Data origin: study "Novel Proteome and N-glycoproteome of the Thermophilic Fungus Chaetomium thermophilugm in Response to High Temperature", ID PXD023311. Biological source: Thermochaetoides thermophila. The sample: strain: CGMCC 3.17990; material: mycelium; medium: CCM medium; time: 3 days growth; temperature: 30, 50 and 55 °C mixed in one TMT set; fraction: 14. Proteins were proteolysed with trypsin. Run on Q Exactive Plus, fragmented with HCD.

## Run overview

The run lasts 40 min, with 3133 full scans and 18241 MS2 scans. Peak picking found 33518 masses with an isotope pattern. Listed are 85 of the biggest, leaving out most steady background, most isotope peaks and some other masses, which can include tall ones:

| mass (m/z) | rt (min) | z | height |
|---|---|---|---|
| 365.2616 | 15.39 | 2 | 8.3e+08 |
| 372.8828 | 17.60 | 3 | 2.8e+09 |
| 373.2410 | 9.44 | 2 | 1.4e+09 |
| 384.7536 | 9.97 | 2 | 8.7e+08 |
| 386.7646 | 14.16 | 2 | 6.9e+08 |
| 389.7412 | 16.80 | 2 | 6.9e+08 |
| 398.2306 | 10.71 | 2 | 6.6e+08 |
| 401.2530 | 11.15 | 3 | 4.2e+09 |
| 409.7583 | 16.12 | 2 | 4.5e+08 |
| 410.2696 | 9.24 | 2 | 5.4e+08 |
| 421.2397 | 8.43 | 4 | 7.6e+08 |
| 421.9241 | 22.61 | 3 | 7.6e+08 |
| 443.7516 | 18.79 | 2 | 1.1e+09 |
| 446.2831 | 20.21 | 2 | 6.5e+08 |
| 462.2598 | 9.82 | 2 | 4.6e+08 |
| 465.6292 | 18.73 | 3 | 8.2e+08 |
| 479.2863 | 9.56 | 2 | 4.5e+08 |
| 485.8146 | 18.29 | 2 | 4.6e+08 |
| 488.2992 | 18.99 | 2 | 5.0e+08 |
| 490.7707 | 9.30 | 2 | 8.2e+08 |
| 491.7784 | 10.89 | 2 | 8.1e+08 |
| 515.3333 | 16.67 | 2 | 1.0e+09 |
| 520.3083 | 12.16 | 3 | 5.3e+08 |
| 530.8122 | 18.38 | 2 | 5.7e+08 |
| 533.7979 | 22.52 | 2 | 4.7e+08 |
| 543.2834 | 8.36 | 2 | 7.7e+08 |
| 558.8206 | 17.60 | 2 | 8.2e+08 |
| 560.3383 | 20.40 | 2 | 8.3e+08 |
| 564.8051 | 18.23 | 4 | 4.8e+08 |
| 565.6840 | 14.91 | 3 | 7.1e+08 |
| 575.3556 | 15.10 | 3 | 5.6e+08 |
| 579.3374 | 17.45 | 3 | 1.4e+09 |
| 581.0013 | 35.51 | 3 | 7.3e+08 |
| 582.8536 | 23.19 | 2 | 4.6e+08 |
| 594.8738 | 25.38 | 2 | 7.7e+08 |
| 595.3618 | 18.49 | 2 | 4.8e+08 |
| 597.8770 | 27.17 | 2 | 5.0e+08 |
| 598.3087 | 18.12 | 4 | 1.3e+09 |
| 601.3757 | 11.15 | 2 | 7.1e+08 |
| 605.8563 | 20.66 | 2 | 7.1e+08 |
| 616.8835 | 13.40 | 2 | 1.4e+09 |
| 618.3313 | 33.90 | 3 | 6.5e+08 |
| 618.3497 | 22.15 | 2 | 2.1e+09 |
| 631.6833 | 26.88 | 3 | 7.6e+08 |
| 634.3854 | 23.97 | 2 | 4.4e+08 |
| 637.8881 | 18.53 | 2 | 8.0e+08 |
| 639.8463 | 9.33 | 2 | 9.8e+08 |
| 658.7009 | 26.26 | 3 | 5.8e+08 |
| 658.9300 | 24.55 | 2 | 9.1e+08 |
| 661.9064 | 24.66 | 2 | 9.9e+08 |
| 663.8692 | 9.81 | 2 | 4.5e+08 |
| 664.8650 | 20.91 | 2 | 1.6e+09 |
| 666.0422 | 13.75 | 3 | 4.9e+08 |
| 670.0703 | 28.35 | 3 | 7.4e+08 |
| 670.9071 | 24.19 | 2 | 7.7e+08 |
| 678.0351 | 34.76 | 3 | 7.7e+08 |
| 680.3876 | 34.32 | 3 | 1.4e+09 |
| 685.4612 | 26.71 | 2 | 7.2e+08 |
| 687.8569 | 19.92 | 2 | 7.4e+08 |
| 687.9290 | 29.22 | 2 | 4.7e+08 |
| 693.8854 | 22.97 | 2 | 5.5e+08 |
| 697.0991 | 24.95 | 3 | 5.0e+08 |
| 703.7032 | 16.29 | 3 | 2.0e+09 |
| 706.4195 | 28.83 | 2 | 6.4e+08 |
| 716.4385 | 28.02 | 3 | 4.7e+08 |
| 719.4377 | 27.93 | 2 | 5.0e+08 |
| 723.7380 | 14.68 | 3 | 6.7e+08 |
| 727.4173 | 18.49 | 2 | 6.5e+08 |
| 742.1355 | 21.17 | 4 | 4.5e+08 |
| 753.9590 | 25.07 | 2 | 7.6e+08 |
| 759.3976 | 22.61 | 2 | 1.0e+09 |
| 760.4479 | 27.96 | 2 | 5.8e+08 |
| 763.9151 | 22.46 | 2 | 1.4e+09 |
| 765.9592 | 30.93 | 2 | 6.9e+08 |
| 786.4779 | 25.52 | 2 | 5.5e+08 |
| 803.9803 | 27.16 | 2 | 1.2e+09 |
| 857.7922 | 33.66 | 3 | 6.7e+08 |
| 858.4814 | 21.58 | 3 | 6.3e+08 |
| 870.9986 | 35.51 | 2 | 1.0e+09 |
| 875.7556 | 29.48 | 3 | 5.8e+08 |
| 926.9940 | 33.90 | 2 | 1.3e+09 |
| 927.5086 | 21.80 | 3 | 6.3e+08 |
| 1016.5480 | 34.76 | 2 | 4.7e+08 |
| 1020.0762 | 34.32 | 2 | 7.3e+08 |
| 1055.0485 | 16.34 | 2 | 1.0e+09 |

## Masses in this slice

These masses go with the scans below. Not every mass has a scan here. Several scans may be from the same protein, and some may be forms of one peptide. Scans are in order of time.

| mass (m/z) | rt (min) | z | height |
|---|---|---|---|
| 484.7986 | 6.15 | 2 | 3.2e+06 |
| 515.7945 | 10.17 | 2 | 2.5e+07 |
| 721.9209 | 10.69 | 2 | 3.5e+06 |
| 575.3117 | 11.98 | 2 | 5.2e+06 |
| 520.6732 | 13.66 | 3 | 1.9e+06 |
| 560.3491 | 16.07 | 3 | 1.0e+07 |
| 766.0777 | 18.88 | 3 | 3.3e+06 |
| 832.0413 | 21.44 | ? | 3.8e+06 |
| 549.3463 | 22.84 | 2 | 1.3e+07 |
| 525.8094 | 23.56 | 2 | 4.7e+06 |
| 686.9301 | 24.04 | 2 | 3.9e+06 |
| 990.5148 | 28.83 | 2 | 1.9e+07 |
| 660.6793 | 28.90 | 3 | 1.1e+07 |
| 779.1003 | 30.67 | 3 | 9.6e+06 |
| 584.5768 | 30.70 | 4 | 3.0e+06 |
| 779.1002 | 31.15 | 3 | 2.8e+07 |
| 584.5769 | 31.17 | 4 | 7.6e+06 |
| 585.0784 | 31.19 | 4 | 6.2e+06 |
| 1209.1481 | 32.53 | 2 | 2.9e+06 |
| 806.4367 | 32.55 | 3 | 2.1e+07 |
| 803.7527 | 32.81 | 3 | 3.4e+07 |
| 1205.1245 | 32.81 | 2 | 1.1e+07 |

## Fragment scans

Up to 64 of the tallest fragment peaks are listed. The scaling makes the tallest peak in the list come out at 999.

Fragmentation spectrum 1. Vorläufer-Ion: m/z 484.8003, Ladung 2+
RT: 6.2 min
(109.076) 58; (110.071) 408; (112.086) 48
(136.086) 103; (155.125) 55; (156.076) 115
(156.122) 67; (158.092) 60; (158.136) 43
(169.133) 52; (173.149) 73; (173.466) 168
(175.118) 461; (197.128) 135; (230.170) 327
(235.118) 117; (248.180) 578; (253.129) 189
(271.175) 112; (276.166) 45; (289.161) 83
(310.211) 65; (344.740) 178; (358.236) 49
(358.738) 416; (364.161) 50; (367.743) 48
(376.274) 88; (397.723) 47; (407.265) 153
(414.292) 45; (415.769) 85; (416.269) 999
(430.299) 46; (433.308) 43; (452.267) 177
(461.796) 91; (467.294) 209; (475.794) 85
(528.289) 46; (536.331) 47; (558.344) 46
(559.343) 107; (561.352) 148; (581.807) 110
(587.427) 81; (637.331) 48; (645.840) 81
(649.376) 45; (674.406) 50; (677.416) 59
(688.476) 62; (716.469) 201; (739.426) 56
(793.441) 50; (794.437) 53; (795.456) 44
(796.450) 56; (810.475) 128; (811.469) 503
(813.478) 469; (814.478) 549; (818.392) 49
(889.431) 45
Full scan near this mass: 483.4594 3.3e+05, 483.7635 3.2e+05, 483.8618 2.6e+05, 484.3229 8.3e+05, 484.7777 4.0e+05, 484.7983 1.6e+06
Fragment ions: -
Putative peptide: no reliable match

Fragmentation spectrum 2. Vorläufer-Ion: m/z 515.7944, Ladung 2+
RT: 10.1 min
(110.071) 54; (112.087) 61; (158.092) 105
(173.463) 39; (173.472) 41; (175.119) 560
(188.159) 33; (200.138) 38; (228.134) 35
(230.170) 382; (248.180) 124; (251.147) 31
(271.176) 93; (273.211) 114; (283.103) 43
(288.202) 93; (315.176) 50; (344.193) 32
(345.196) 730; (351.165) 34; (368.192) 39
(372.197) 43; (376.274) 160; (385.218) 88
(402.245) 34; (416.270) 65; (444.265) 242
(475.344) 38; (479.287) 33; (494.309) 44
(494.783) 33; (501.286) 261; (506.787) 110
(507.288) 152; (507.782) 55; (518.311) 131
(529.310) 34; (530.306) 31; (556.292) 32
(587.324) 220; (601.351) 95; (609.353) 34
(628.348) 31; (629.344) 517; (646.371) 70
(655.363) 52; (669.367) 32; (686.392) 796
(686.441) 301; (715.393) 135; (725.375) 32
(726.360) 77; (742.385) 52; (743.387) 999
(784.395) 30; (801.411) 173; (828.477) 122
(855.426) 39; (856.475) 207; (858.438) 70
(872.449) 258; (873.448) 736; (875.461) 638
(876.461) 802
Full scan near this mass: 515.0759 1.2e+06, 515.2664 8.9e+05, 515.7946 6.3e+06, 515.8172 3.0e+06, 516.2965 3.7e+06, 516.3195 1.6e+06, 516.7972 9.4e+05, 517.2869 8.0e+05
Fragment ions:
y1	175.12
y2	288.20
y3	402.25
y4	530.31
y5	587.32
y6	686.39
b1	345.20
b2	444.27
b3	501.29
b4	629.34
b5	743.39
b6	856.48
y1-NH3	158.09
y2-NH3	271.18
y3-NH3	385.22
y6-NH3	669.37
b5-H2O	725.38
b5-NH3	726.36
a2	416.27
a4	601.35
a5	715.39
a6	828.48
prec-H2O^2	506.79
internal NI-CO	200.14
internal NI	228.13
immonium R-NH3	112.09
tag ion	230.17
Putative peptide: (tmt)-DVGQNIR (prob. 0.99)

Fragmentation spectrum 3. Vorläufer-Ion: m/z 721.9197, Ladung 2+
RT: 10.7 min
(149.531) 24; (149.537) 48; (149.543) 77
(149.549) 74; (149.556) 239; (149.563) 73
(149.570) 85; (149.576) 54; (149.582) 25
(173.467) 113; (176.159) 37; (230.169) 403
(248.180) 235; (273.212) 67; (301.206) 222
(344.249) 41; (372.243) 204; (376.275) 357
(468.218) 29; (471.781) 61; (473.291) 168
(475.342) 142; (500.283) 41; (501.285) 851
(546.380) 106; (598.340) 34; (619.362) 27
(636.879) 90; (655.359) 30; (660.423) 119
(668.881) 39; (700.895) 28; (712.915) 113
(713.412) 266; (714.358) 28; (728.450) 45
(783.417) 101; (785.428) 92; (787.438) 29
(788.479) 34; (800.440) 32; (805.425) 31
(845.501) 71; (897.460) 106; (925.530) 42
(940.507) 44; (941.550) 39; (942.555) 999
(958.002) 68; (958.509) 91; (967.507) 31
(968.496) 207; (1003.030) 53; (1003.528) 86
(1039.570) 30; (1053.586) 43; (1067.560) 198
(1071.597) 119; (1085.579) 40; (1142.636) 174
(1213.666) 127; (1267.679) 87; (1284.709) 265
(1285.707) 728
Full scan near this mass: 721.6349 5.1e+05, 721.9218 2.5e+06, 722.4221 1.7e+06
Fragment ions:
y1	376.28
y2	475.34
y3	546.38
y4	660.42
y5	788.48
y6	845.50
y7	942.56
y7^2	471.78
y8	1071.60
y9	1142.64
b1	301.21
b2	372.24
b3	501.29
b4	598.34
b5	655.36
b6	783.42
b7	897.46
b8	968.50
b9	1067.56
y7-NH3	925.53
y8-H2O	1053.59
a1	273.21
a2	344.25
a3	473.29
a8	940.51
a9	1039.57
prec-H2O^2	712.92
prec-NH3^2	713.41
internal PGQNA	468.22
tag ion	230.17
Putative peptide: (tmt)-AAEPGQNAVK(tmt) (prob. 0.99)

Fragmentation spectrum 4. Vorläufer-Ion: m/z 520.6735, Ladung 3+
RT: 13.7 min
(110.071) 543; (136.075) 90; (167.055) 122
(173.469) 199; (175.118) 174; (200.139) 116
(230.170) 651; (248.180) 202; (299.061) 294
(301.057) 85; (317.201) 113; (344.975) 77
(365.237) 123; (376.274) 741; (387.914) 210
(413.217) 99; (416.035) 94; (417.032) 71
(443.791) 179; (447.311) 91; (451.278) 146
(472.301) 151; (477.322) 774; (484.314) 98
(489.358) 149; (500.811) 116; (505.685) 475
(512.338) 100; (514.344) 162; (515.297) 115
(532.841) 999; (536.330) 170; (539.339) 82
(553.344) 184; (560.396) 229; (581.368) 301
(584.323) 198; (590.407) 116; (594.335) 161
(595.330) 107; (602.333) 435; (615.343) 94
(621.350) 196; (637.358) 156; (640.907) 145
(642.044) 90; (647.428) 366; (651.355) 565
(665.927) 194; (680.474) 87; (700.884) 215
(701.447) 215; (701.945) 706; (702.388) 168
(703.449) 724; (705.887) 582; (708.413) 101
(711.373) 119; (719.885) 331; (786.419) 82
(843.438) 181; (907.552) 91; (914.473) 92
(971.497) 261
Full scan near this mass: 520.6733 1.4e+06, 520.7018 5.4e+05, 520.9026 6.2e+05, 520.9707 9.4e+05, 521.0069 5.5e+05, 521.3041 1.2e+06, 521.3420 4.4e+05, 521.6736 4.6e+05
Fragment ions:
y1	376.27
y2	489.36
y3	560.40
b5^2	451.28
b6^2	500.81
b7^2	536.33
a1	317.20
tag ion	230.17
Putative peptide: (tmt)-DK(tmt)GAAVAIK(tmt) (prob. 0.60); other (prob. 0.40)
Another precursor seems to contribute: (tmt)-SPTSPSGAGLTK(tmt) (3+), giving y2 477.32, y3 590.41, b4 602.33, y4 647.43, b6 786.42, b7 843.44, b8 914.47, b9 971.50

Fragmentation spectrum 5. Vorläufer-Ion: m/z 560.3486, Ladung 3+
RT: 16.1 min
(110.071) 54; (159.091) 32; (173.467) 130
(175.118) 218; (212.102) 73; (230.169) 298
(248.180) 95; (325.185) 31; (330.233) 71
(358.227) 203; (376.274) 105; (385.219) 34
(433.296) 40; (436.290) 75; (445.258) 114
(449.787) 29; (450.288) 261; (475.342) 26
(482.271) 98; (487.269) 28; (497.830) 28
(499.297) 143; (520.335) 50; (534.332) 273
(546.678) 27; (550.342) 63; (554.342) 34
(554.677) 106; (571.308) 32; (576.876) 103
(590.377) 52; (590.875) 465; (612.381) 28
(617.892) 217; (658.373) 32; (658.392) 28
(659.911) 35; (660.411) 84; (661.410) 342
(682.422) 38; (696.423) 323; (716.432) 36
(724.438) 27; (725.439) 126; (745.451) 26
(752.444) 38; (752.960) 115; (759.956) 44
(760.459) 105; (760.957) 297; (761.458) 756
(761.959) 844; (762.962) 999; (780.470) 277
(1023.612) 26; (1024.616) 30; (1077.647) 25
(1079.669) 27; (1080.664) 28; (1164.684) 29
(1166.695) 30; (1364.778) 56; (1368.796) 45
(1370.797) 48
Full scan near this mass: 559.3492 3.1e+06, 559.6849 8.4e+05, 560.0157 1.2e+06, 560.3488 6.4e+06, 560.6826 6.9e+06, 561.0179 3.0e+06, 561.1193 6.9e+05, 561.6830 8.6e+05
Fragment ions:
y1	175.12
y4	499.30
y5	612.38
y7	780.47
y9^2	617.89
y10^2	661.41
b1	358.23
b2	445.26
b4^2	450.29
b6^2	534.33
b7^2	590.88
b9^2	696.42
b10^2	752.96
y3-NH3	385.22
y4-NH3	482.27
a1	330.23
prec-H2O^3	554.34
prec-NH3^3	554.68
internal IPN	325.19
tag ion	230.17
Putative peptide: (tmt)-QSPK(tmt)PAIPNIR (prob. 0.99)

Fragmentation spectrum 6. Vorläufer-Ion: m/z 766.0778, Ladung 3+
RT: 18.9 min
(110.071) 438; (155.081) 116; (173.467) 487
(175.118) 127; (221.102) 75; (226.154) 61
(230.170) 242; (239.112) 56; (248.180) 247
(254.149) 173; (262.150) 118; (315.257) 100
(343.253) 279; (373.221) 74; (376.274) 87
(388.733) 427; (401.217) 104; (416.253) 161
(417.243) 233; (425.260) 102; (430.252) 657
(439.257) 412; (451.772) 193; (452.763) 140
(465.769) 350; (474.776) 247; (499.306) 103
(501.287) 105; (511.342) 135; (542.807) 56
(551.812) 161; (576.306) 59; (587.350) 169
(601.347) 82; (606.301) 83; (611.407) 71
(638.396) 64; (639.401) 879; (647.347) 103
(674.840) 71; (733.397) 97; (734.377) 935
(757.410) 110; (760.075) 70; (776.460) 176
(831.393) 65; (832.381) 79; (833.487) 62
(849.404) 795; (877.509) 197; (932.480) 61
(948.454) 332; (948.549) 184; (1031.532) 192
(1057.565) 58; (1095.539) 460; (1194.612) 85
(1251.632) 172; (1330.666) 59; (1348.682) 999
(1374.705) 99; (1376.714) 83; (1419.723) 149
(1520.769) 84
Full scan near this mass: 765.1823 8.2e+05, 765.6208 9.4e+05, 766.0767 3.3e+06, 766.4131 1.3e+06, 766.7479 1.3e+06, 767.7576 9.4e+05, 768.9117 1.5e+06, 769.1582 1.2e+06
Fragment ions:
y1	175.12
y2	262.15
y6	576.31
y7	647.35
y8	734.38
y9	849.40
y11	1095.54
y12	1194.61
y13	1251.63
y14	1348.68
y14^2	674.84
y15	1419.72
y16	1520.77
b1	343.25
b3	511.34
b4	639.40
b5	776.46
b5^2	388.73
b6	877.51
b6^2	439.26
b7	948.55
b7^2	474.78
b9^2	551.81
b10^2	601.35
y9-H2O	831.39
y9-NH3	832.38
y14-H2O	1330.67
b6-H2O^2	430.25
b7-H2O^2	465.77
b9-H2O^2	542.81
a1	315.26
a4	611.41
prec-H2O^3	760.08
internal PG	155.08
internal HT-H2O	221.10
internal HT	239.11
internal PGV	254.15
internal PGVF	401.22
internal PAQHTA	606.30
immonium H	110.07
tag ion	230.17
Putative peptide: (tmt)-IPAQHTAPGVFVN(deam)SAGSGLSR (prob. 0.99)

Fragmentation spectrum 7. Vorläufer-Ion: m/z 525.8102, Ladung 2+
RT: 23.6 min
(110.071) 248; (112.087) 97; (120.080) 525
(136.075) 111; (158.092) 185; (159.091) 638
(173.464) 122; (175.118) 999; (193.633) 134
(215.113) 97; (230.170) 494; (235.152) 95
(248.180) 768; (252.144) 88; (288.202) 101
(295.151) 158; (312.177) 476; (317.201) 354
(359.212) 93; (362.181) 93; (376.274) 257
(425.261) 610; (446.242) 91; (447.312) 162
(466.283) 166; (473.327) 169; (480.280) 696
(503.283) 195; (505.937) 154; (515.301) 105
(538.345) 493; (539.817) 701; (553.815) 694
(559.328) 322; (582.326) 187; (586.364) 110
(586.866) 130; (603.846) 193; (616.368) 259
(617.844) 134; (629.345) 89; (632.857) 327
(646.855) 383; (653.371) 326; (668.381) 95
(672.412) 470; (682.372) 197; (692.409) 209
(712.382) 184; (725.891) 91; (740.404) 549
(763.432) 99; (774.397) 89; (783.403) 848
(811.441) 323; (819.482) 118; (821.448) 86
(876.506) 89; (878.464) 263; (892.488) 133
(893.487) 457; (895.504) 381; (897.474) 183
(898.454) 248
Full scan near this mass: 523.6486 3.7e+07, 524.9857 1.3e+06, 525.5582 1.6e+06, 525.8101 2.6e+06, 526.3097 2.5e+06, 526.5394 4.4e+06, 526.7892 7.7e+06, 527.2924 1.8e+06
Fragment ions:
y1	175.12
y6	692.41
b1	359.21
b2	446.24
b3	559.33
b4	672.41
b5	819.48
b6	876.51
y1-NH3	158.09
y2-NH3	215.11
y3-NH3	362.18
immonium R-NH3	112.09
immonium F	120.08
tag ion	230.17
Putative peptide: (tmt)-ESLLFGR (prob. 0.80); other (prob. 0.20)

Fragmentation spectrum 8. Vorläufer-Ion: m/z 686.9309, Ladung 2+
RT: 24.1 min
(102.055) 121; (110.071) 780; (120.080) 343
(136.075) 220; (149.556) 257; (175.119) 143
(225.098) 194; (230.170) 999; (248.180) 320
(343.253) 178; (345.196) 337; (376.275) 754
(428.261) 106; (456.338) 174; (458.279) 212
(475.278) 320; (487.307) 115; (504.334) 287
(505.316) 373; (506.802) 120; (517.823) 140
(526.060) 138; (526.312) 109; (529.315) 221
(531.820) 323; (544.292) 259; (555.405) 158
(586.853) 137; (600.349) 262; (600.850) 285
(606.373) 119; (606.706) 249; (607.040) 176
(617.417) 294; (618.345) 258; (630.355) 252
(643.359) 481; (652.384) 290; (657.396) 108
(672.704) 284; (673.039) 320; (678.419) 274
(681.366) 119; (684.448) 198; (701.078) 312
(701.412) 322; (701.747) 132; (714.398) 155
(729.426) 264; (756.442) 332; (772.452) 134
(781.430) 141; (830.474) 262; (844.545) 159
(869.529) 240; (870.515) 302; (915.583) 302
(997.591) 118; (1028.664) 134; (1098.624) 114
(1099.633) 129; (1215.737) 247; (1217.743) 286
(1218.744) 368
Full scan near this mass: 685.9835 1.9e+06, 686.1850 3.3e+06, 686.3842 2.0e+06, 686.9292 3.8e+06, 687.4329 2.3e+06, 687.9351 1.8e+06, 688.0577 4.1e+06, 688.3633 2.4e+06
Fragment ions:
y1	376.28
y2	504.33
y3	617.42
y5	844.55
y6	915.58
y7	1028.66
b1	345.20
b2	458.28
b3	529.32
b4	643.36
b5	756.44
b6	869.53
b7	997.59
y2-NH3	487.31
prec-NH3^2	678.42
tag ion	230.17
Putative peptide: (tmt)-DIANIIQK(tmt) (prob. 0.99)

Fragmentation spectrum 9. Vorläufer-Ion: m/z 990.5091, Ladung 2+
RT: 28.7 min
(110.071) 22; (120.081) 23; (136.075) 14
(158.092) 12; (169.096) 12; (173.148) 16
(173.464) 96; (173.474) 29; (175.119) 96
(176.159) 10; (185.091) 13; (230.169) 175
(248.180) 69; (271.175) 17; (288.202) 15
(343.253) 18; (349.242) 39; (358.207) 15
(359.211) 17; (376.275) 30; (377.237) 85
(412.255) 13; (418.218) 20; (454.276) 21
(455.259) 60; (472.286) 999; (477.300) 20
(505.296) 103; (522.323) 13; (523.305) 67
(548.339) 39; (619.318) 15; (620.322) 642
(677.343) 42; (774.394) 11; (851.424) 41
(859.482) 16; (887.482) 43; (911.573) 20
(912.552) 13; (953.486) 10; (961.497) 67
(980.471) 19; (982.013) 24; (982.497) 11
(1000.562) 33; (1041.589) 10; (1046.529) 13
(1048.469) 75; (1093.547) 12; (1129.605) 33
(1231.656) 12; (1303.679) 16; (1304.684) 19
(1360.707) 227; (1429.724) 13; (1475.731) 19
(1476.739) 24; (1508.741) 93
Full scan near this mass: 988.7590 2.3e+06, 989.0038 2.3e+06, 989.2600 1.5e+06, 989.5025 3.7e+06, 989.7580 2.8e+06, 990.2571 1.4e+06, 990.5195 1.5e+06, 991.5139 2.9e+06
Fragment ions:
y1	175.12
y2	288.20
y4	472.29
y7	851.42
y8	980.47
y9	1093.55
y11	1303.68
y12	1360.71
y13	1475.73
b1	377.24
b2	505.30
b3	620.32
b4	677.34
b5	774.39
b6	887.48
b7	1000.56
b8	1129.61
b11	1508.74
y1-NH3	158.09
y2-NH3	271.18
y3-NH3	358.21
y4-H2O	454.28
y4-NH3	455.26
a1	349.24
a2	477.30
a6	859.48
internal PS	185.09
immonium F	120.08
immonium Y	136.08
tag ion	230.17
y11 isotope	1304.68
y13 isotope	1476.74
Putative peptide: (tmt)-FQN(deam)GPLLETYDPSIR (prob. 0.90)

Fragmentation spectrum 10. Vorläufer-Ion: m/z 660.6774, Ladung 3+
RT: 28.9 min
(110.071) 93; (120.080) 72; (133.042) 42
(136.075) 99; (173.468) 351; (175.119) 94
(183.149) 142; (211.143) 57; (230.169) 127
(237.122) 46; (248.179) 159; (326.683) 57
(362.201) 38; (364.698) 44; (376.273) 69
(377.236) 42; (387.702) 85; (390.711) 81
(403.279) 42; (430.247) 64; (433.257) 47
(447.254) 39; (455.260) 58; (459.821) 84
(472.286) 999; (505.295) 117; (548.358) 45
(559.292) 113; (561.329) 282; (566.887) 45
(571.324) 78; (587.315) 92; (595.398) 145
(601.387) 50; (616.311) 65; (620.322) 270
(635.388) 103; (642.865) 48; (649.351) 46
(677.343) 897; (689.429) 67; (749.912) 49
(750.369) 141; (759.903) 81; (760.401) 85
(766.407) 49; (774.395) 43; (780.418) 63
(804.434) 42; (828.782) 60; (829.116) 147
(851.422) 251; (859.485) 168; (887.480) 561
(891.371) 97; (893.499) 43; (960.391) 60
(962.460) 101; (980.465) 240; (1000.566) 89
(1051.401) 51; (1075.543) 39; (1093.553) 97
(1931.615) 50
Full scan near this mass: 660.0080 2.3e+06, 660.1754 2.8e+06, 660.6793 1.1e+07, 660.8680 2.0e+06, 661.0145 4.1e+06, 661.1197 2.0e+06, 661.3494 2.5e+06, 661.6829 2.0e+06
Same neutral mass as scan 9, in a different charge state and at about the same time. The peaks in common include that scan's b5, b6, b7, y1, y4, y7, y8 and y9.
Fragment ions:
y1	175.12
y4	472.29
y5	587.32
y6	750.37
y7	851.42
y8	980.47
y9	1093.55
b1	377.24
b2	505.30
b3	620.32
b4	677.34
b5	774.40
b6	887.48
b7	1000.57
y4-NH3	455.26
y8-H2O	962.46
y9-H2O	1075.54
a4	649.35
a6	859.49
internal PL-CO	183.15
internal PL	211.14
immonium F	120.08
immonium Y	136.08
tag ion	230.17
Putative peptide: (tmt)-FQN(deam)GPLLETYDPSIR (prob. 0.99)

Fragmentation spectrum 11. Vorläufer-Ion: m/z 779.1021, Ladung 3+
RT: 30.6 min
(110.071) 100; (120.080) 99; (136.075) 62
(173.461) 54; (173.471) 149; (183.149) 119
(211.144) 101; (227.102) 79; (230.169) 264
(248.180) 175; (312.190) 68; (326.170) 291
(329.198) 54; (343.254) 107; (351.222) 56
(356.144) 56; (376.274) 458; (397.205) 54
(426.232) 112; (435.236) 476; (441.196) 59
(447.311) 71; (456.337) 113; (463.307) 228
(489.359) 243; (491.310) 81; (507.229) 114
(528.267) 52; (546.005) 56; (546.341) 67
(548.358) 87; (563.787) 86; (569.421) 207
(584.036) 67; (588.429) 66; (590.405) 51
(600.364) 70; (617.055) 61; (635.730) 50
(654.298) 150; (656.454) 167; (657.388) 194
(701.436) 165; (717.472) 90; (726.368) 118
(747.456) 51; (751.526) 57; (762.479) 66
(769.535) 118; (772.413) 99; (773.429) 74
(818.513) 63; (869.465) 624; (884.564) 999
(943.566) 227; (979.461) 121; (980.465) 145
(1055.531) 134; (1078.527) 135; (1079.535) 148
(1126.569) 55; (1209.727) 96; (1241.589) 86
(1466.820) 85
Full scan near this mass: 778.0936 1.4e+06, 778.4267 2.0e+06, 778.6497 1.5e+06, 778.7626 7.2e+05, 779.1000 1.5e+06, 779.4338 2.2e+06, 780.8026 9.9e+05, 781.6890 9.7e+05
Fragment ions:
y1	376.27
y2	463.31
y3	600.36
y4	657.39
y4^2	329.20
y5	772.41
y6	869.47
y6^2	435.24
y8	1055.53
y8^2	528.27
y9	1126.57
y9^2	563.79
y10	1241.59
y12^2	726.37
b1	343.25
b2	456.34
b3	569.42
b4	656.45
b5	769.54
b6	884.56
b9	1209.73
b12	1466.82
y6-H2O^2	426.23
b5-H2O	751.53
prec-NH3^3	773.43
internal PL-CO	183.15
internal PL	211.14
internal EP	227.10
internal LDP	326.17
internal PLDA	397.21
internal DPLD	441.20
immonium H	110.07
tag ion	230.17
Putative peptide: (tmt)-LIISLDPLDAGEPN(deam)GHSK(tmt) (prob. 0.99)

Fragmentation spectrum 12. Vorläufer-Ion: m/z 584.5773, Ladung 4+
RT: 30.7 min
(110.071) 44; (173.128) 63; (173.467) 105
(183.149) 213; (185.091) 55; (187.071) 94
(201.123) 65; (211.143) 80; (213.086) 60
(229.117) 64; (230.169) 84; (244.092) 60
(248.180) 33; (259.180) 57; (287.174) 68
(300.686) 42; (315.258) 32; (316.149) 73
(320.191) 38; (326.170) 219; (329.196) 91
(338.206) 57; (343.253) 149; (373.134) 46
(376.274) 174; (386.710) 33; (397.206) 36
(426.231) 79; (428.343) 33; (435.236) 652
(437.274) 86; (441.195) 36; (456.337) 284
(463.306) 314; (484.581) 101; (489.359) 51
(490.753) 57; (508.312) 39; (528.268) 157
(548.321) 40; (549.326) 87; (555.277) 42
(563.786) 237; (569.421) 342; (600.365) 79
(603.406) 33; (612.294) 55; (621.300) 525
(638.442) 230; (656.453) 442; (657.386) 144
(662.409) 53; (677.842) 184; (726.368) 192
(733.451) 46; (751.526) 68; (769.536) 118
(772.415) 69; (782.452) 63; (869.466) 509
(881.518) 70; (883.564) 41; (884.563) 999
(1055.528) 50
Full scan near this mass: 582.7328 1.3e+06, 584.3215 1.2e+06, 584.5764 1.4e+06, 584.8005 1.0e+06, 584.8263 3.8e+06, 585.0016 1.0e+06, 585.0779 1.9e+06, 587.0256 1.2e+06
The same neutral mass as scan 11, in a different charge state and at about the same time. The peaks in common include scan 11's y4^2, y5, y6, y6^2, y8, y8^2, y9^2 and y12^2.
Fragment ions:
y1	376.27
y2	463.31
y3	600.37
y3^2	300.69
y4	657.39
y4^2	329.20
y5	772.42
y5^2	386.71
y6	869.47
y6^2	435.24
y8	1055.53
y8^2	528.27
y9^2	563.79
y10^2	621.30
y11^2	677.84
y12^2	726.37
y12^3	484.58
b1	343.25
b2	456.34
b3	569.42
b4	656.45
b5	769.54
b6	884.56
y4-H2O^2	320.19
y6-H2O^2	426.23
y7-H2O^2	490.75
y9-NH3^2	555.28
y10-H2O^2	612.29
b4-H2O	638.44
b5-H2O	751.53
a1	315.26
a2	428.34
internal IS-CO	173.13
internal PL-CO	183.15
internal DP-CO	185.09
internal DA	187.07
internal IS	201.12
internal PL	211.14
internal DP	213.09
internal LD	229.12
internal DAG	244.09
internal SLD	316.15
internal LDP	326.17
internal DAGE	373.13
internal PLDA	397.21
internal DPLD	441.20
immonium H	110.07
tag ion	230.17
Putative peptide: (tmt)-LIISLDPLDAGEPN(deam)GHSK(tmt) (prob. 0.99)

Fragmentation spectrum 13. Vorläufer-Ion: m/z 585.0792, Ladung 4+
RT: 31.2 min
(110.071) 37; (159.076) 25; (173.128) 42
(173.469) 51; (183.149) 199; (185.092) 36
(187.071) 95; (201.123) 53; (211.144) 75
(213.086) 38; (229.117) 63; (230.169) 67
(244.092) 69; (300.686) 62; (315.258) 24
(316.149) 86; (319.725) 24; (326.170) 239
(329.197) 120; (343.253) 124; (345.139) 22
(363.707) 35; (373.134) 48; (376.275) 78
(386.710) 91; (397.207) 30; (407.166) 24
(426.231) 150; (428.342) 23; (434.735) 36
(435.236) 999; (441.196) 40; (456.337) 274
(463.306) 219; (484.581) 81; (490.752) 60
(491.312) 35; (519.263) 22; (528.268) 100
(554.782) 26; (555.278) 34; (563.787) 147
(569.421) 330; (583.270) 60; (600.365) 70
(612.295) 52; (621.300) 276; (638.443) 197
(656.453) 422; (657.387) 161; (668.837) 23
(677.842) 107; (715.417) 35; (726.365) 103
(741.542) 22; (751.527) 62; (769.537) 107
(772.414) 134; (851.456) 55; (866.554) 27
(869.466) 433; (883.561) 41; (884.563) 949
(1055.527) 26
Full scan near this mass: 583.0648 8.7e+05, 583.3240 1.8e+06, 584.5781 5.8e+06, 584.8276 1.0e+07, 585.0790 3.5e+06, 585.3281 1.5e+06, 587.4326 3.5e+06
Fragment ions:
y1	376.28
y2	463.31
y3	600.37
y3^2	300.69
y4	657.39
y4^2	329.20
y5	772.41
y5^2	386.71
y6	869.47
y6^2	435.24
y8	1055.53
y8^2	528.27
y9^2	563.79
y10^2	621.30
y11^2	677.84
y12^2	726.37
y12^3	484.58
b1	343.25
b2	456.34
b3	569.42
b4	656.45
b5	769.54
b6	884.56
y6-H2O	851.46
y6-H2O^2	426.23
y7-H2O^2	490.75
y8-H2O^2	519.26
y9-H2O^2	554.78
y9-NH3^2	555.28
y10-H2O^2	612.30
y11-H2O^2	668.84
b4-H2O	638.44
b5-H2O	751.53
b6-H2O	866.55
a1	315.26
a2	428.34
a5	741.54
internal DA-CO	159.08
internal IS-CO	173.13
internal PL-CO	183.15
internal DP-CO	185.09
internal DA	187.07
internal IS	201.12
internal PL	211.14
internal DP	213.09
internal LD	229.12
internal DAG	244.09
internal SLD	316.15
internal LDP	326.17
internal DAGE	373.13
internal PLDA	397.21
internal PN(deam)GH	407.17
internal DPLD	441.20
internal PLDAGE	583.27
immonium H	110.07
tag ion	230.17
Putative peptide: (tmt)-LIISLDPLDAGEPN(deam)GHSK(tmt) picked at isotope +2 (prob. 0.90)

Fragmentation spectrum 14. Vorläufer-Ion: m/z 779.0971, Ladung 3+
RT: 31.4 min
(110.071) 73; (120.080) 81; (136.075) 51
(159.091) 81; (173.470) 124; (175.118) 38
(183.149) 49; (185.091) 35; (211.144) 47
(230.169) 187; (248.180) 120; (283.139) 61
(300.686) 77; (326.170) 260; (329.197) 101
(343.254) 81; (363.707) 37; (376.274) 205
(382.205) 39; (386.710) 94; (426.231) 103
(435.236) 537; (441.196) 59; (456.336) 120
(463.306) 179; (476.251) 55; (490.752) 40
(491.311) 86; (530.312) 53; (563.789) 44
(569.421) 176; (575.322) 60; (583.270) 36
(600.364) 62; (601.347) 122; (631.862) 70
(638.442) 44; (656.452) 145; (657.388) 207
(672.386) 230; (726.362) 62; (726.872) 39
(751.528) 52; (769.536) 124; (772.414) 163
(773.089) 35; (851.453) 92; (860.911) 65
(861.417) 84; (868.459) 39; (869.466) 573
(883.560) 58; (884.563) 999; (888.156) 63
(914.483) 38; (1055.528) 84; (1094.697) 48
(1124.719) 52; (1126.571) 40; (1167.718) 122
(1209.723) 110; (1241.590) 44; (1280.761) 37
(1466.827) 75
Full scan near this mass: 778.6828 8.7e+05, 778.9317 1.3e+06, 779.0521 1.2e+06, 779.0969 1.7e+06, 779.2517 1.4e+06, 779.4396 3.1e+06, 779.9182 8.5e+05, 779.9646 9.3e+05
The same neutral mass as scan 12, in a different charge state. Shared peaks include that scan's y4^2, y5, y5^2, y6, y6^2, y8, y9^2 and y12^2.
Fragment ions:
y1	376.27
y2	463.31
y3	600.36
y3^2	300.69
y4	657.39
y4^2	329.20
y5	772.41
y5^2	386.71
y6	869.47
y6^2	435.24
y8	1055.53
y9	1126.57
y9^2	563.79
y10	1241.59
y12^2	726.36
b1	343.25
b2	456.34
b3	569.42
b4	656.45
b5	769.54
b6	884.56
b8	1094.70
b9	1209.72
b10	1280.76
b12	1466.83
y6-H2O	851.45
y6-H2O^2	426.23
y7-H2O^2	490.75
b4-H2O	638.44
b5-H2O	751.53
prec-H2O^3	773.09
internal PL-CO	183.15
internal PL	211.14
internal LDP	326.17
internal DPLD	441.20
internal PLDAGE	583.27
immonium H	110.07
tag ion	230.17
Putative peptide: (tmt)-LIISLDPLDAGEPN(deam)GHSK(tmt) (prob. 0.99)

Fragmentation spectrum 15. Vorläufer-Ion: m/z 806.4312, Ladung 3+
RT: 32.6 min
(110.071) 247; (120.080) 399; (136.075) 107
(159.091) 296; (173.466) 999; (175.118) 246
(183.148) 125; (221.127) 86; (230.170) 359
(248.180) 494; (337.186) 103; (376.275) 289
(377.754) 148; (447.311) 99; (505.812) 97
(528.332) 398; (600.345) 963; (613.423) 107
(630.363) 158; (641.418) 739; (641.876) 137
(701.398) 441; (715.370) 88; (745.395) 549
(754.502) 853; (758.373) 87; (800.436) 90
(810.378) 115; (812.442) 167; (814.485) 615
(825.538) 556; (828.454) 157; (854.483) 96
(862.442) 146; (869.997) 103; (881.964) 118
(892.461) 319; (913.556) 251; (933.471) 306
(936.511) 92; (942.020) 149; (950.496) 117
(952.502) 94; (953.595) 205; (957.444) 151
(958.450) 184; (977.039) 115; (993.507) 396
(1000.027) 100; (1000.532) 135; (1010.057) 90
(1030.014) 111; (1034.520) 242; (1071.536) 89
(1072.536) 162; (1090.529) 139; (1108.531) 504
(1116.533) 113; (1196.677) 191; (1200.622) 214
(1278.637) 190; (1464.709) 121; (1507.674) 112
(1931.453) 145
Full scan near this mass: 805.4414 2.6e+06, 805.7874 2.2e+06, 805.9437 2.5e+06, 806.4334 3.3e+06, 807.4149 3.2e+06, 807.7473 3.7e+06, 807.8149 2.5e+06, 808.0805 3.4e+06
Fragment ions:
y1	175.12
y7	745.40
y8	892.46
y9	993.51
y10	1108.53
y12	1278.64
y14	1464.71
b3	528.33
b4	641.42
b5	754.50
b6	825.54
b7	953.60
b10	1196.68
y10-H2O	1090.53
a4	613.42
prec-H2O^3	800.44
immonium F	120.08
tag ion	230.17
Putative peptide: (tmt)-LNALLAQGEGLDTFGNTGQLR (prob. 0.90)

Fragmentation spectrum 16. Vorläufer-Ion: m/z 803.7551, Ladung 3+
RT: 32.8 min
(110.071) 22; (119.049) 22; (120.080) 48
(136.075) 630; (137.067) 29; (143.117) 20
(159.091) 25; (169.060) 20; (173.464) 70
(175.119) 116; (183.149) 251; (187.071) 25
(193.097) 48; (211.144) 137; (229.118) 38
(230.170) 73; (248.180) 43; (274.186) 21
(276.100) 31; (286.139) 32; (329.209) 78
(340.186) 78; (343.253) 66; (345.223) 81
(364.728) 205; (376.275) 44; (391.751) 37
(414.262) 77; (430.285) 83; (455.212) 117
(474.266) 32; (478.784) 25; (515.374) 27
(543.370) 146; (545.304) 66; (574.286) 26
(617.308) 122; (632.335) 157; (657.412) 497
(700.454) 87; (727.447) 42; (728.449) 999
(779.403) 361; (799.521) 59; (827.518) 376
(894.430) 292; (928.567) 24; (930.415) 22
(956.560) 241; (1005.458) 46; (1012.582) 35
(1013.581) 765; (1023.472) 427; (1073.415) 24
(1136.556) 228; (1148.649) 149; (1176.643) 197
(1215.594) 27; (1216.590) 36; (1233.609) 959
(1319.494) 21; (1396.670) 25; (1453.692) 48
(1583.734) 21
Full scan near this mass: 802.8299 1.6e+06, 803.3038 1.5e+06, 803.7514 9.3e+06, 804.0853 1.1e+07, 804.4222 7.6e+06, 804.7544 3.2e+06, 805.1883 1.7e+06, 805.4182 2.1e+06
Fragment ions:
y1	175.12
y2	274.19
y3	345.22
y4	474.27
y5	545.30
y6	632.34
y7	779.40
y8	894.43
y9	1023.47
y10	1136.56
y11	1233.61
y11^2	617.31
y12	1396.67
y13	1453.69
b1	343.25
b2	430.29
b3	543.37
b4	657.41
b5	728.45
b6	827.52
b7	956.56
b8	1013.58
b9	1176.64
y9-H2O	1005.46
y11-H2O	1215.59
y11-NH3	1216.59
a3	515.37
a5	700.45
a6	799.52
a7	928.57
a9	1148.65
internal EG-H2O	169.06
internal PL-CO	183.15
internal EG	187.07
internal PL	211.14
internal VE	229.12
internal VEG	286.14
internal PLE	340.19
internal PLED	455.21
immonium F	120.08
immonium Y	136.08
tag ion	230.17
Putative peptide: (tmt)-LSINAVEGYPLEDFSAEAVR (prob. 0.99)

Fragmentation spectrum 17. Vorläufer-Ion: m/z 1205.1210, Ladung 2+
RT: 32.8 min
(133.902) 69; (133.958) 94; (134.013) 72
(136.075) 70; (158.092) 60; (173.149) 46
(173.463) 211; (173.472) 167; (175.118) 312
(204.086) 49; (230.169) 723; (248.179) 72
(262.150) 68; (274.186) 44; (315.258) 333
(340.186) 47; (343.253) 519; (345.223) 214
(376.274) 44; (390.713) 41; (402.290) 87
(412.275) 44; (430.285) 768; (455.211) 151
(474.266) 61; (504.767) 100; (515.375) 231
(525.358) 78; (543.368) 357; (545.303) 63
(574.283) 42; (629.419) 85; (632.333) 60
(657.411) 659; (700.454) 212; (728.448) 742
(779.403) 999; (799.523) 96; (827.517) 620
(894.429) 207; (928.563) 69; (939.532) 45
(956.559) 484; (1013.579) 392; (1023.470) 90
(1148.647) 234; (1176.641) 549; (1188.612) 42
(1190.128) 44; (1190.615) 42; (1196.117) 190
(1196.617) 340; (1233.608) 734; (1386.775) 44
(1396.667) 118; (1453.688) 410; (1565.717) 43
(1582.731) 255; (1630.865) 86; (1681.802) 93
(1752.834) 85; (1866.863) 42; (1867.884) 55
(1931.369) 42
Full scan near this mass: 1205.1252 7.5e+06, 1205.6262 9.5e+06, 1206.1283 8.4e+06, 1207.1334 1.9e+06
The same neutral mass as scan 16, at another charge and at about the same time. The peaks in common include scan 16's y5, y6, y7, y8, y9, y11, y12 and y13.
Fragment ions:
y1	175.12
y2	274.19
y3	345.22
y4	474.27
y5	545.30
y6	632.33
y7	779.40
y8	894.43
y9	1023.47
y11	1233.61
y12	1396.67
y13	1453.69
y14	1582.73
y15	1681.80
y16	1752.83
b1	343.25
b2	430.29
b3	543.37
b4	657.41
b5	728.45
b6	827.52
b7	956.56
b8	1013.58
b9	1176.64
b11	1386.78
y1-NH3	158.09
y14-NH3	1565.72
b2-H2O	412.28
b3-H2O	525.36
b7-NH3	939.53
a1	315.26
a2	402.29
a3	515.38
a4	629.42
a5	700.45
a6	799.52
a7	928.56
a9	1148.65
prec-H2O^2	1196.12
prec-NH3^2	1196.62
internal PLE	340.19
internal PLED	455.21
immonium Y	136.08
tag ion	230.17
Putative peptide: (tmt)-LSINAVEGYPLEDFSAEAVR (prob. 0.99)

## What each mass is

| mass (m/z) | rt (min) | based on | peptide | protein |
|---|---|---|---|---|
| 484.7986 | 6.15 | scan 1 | not assigned | - |
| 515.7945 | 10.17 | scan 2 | (tmt)-DVGQNIR | ENTH domain-containing protein (G0SAK2) |
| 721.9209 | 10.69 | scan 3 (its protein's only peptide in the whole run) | (tmt)-AAEPGQNAVK(tmt) | Ubiquitin-conjugating enzyme E2 2 (G0SD69) (rests on one peptide) |
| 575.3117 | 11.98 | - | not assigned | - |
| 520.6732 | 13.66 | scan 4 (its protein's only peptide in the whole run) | (tmt)-DK(tmt)GAAVAIK(tmt) (uncertain) | non-specific serine/threonine protein kinase (G0RYN4), if the peptide is right (rests on one peptide) |
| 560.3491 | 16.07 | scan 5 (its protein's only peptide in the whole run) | (tmt)-QSPK(tmt)PAIPNIR | DNL-type domain-containing protein (G0SHP5) (rests on one peptide) |
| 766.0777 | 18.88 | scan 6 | (tmt)-IPAQHTAPGVFVN(deam)SAGSGLSR | ENTH domain-containing protein (G0SAK2) |
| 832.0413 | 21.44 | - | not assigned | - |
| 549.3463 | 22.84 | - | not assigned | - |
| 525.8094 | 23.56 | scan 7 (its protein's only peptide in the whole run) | (tmt)-ESLLFGR (uncertain) | Uncharacterized protein (G0SDL1), if the peptide is right (rests on one peptide) |
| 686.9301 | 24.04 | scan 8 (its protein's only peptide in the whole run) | (tmt)-DIANIIQK(tmt) | Uncharacterized protein (G0S0C0) (rests on one peptide) |
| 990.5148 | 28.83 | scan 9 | (tmt)-FQN(deam)GPLLETYDPSIR | Long-chain fatty acid CoA ligase-like protein (G0S032) |
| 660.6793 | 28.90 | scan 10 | (tmt)-FQN(deam)GPLLETYDPSIR | Long-chain fatty acid CoA ligase-like protein (G0S032) |
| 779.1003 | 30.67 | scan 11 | (tmt)-LIISLDPLDAGEPN(deam)GHSK(tmt) | Long-chain fatty acid CoA ligase-like protein (G0S032) |
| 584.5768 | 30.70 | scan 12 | (tmt)-LIISLDPLDAGEPN(deam)GHSK(tmt) | Long-chain fatty acid CoA ligase-like protein (G0S032) |
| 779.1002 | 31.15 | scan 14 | (tmt)-LIISLDPLDAGEPN(deam)GHSK(tmt) | Long-chain fatty acid CoA ligase-like protein (G0S032) |
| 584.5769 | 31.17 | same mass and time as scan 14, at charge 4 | (tmt)-LIISLDPLDAGEPN(deam)GHSK(tmt) | Long-chain fatty acid CoA ligase-like protein (G0S032) |
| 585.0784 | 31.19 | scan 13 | (tmt)-LIISLDPLDAGEPN(deam)GHSK(tmt) picked at isotope +2 | Long-chain fatty acid CoA ligase-like protein (G0S032) |
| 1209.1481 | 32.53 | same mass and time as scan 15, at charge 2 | (tmt)-LNALLAQGEGLDTFGNTGQLR | ENTH domain-containing protein (G0SAK2) |
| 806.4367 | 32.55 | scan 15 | (tmt)-LNALLAQGEGLDTFGNTGQLR | ENTH domain-containing protein (G0SAK2) |
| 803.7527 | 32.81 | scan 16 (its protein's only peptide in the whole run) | (tmt)-LSINAVEGYPLEDFSAEAVR | ATP synthase subunit delta, mitochondrial (G0S5B0) (rests on one peptide) |
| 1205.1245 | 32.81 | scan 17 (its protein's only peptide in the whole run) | (tmt)-LSINAVEGYPLEDFSAEAVR | ATP synthase subunit delta, mitochondrial (G0S5B0) (rests on one peptide) |

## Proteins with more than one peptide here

- Scans 2, 6 and 15: 3 peptides of ENTH domain-containing protein (CTHT_0042580, G0SAK2, Chaetomium thermophilum). These scans cover residues 117-123 and 471-512 of its 578 residues.
- Scans 9, 10, 11, 12, 13 and 14: 2 peptides of Long-chain fatty acid CoA ligase-like protein (CTHT_0008560, G0S032, Chaetomium thermophilum). These scans cover residues 46-60 and 200-217 of its 706 residues.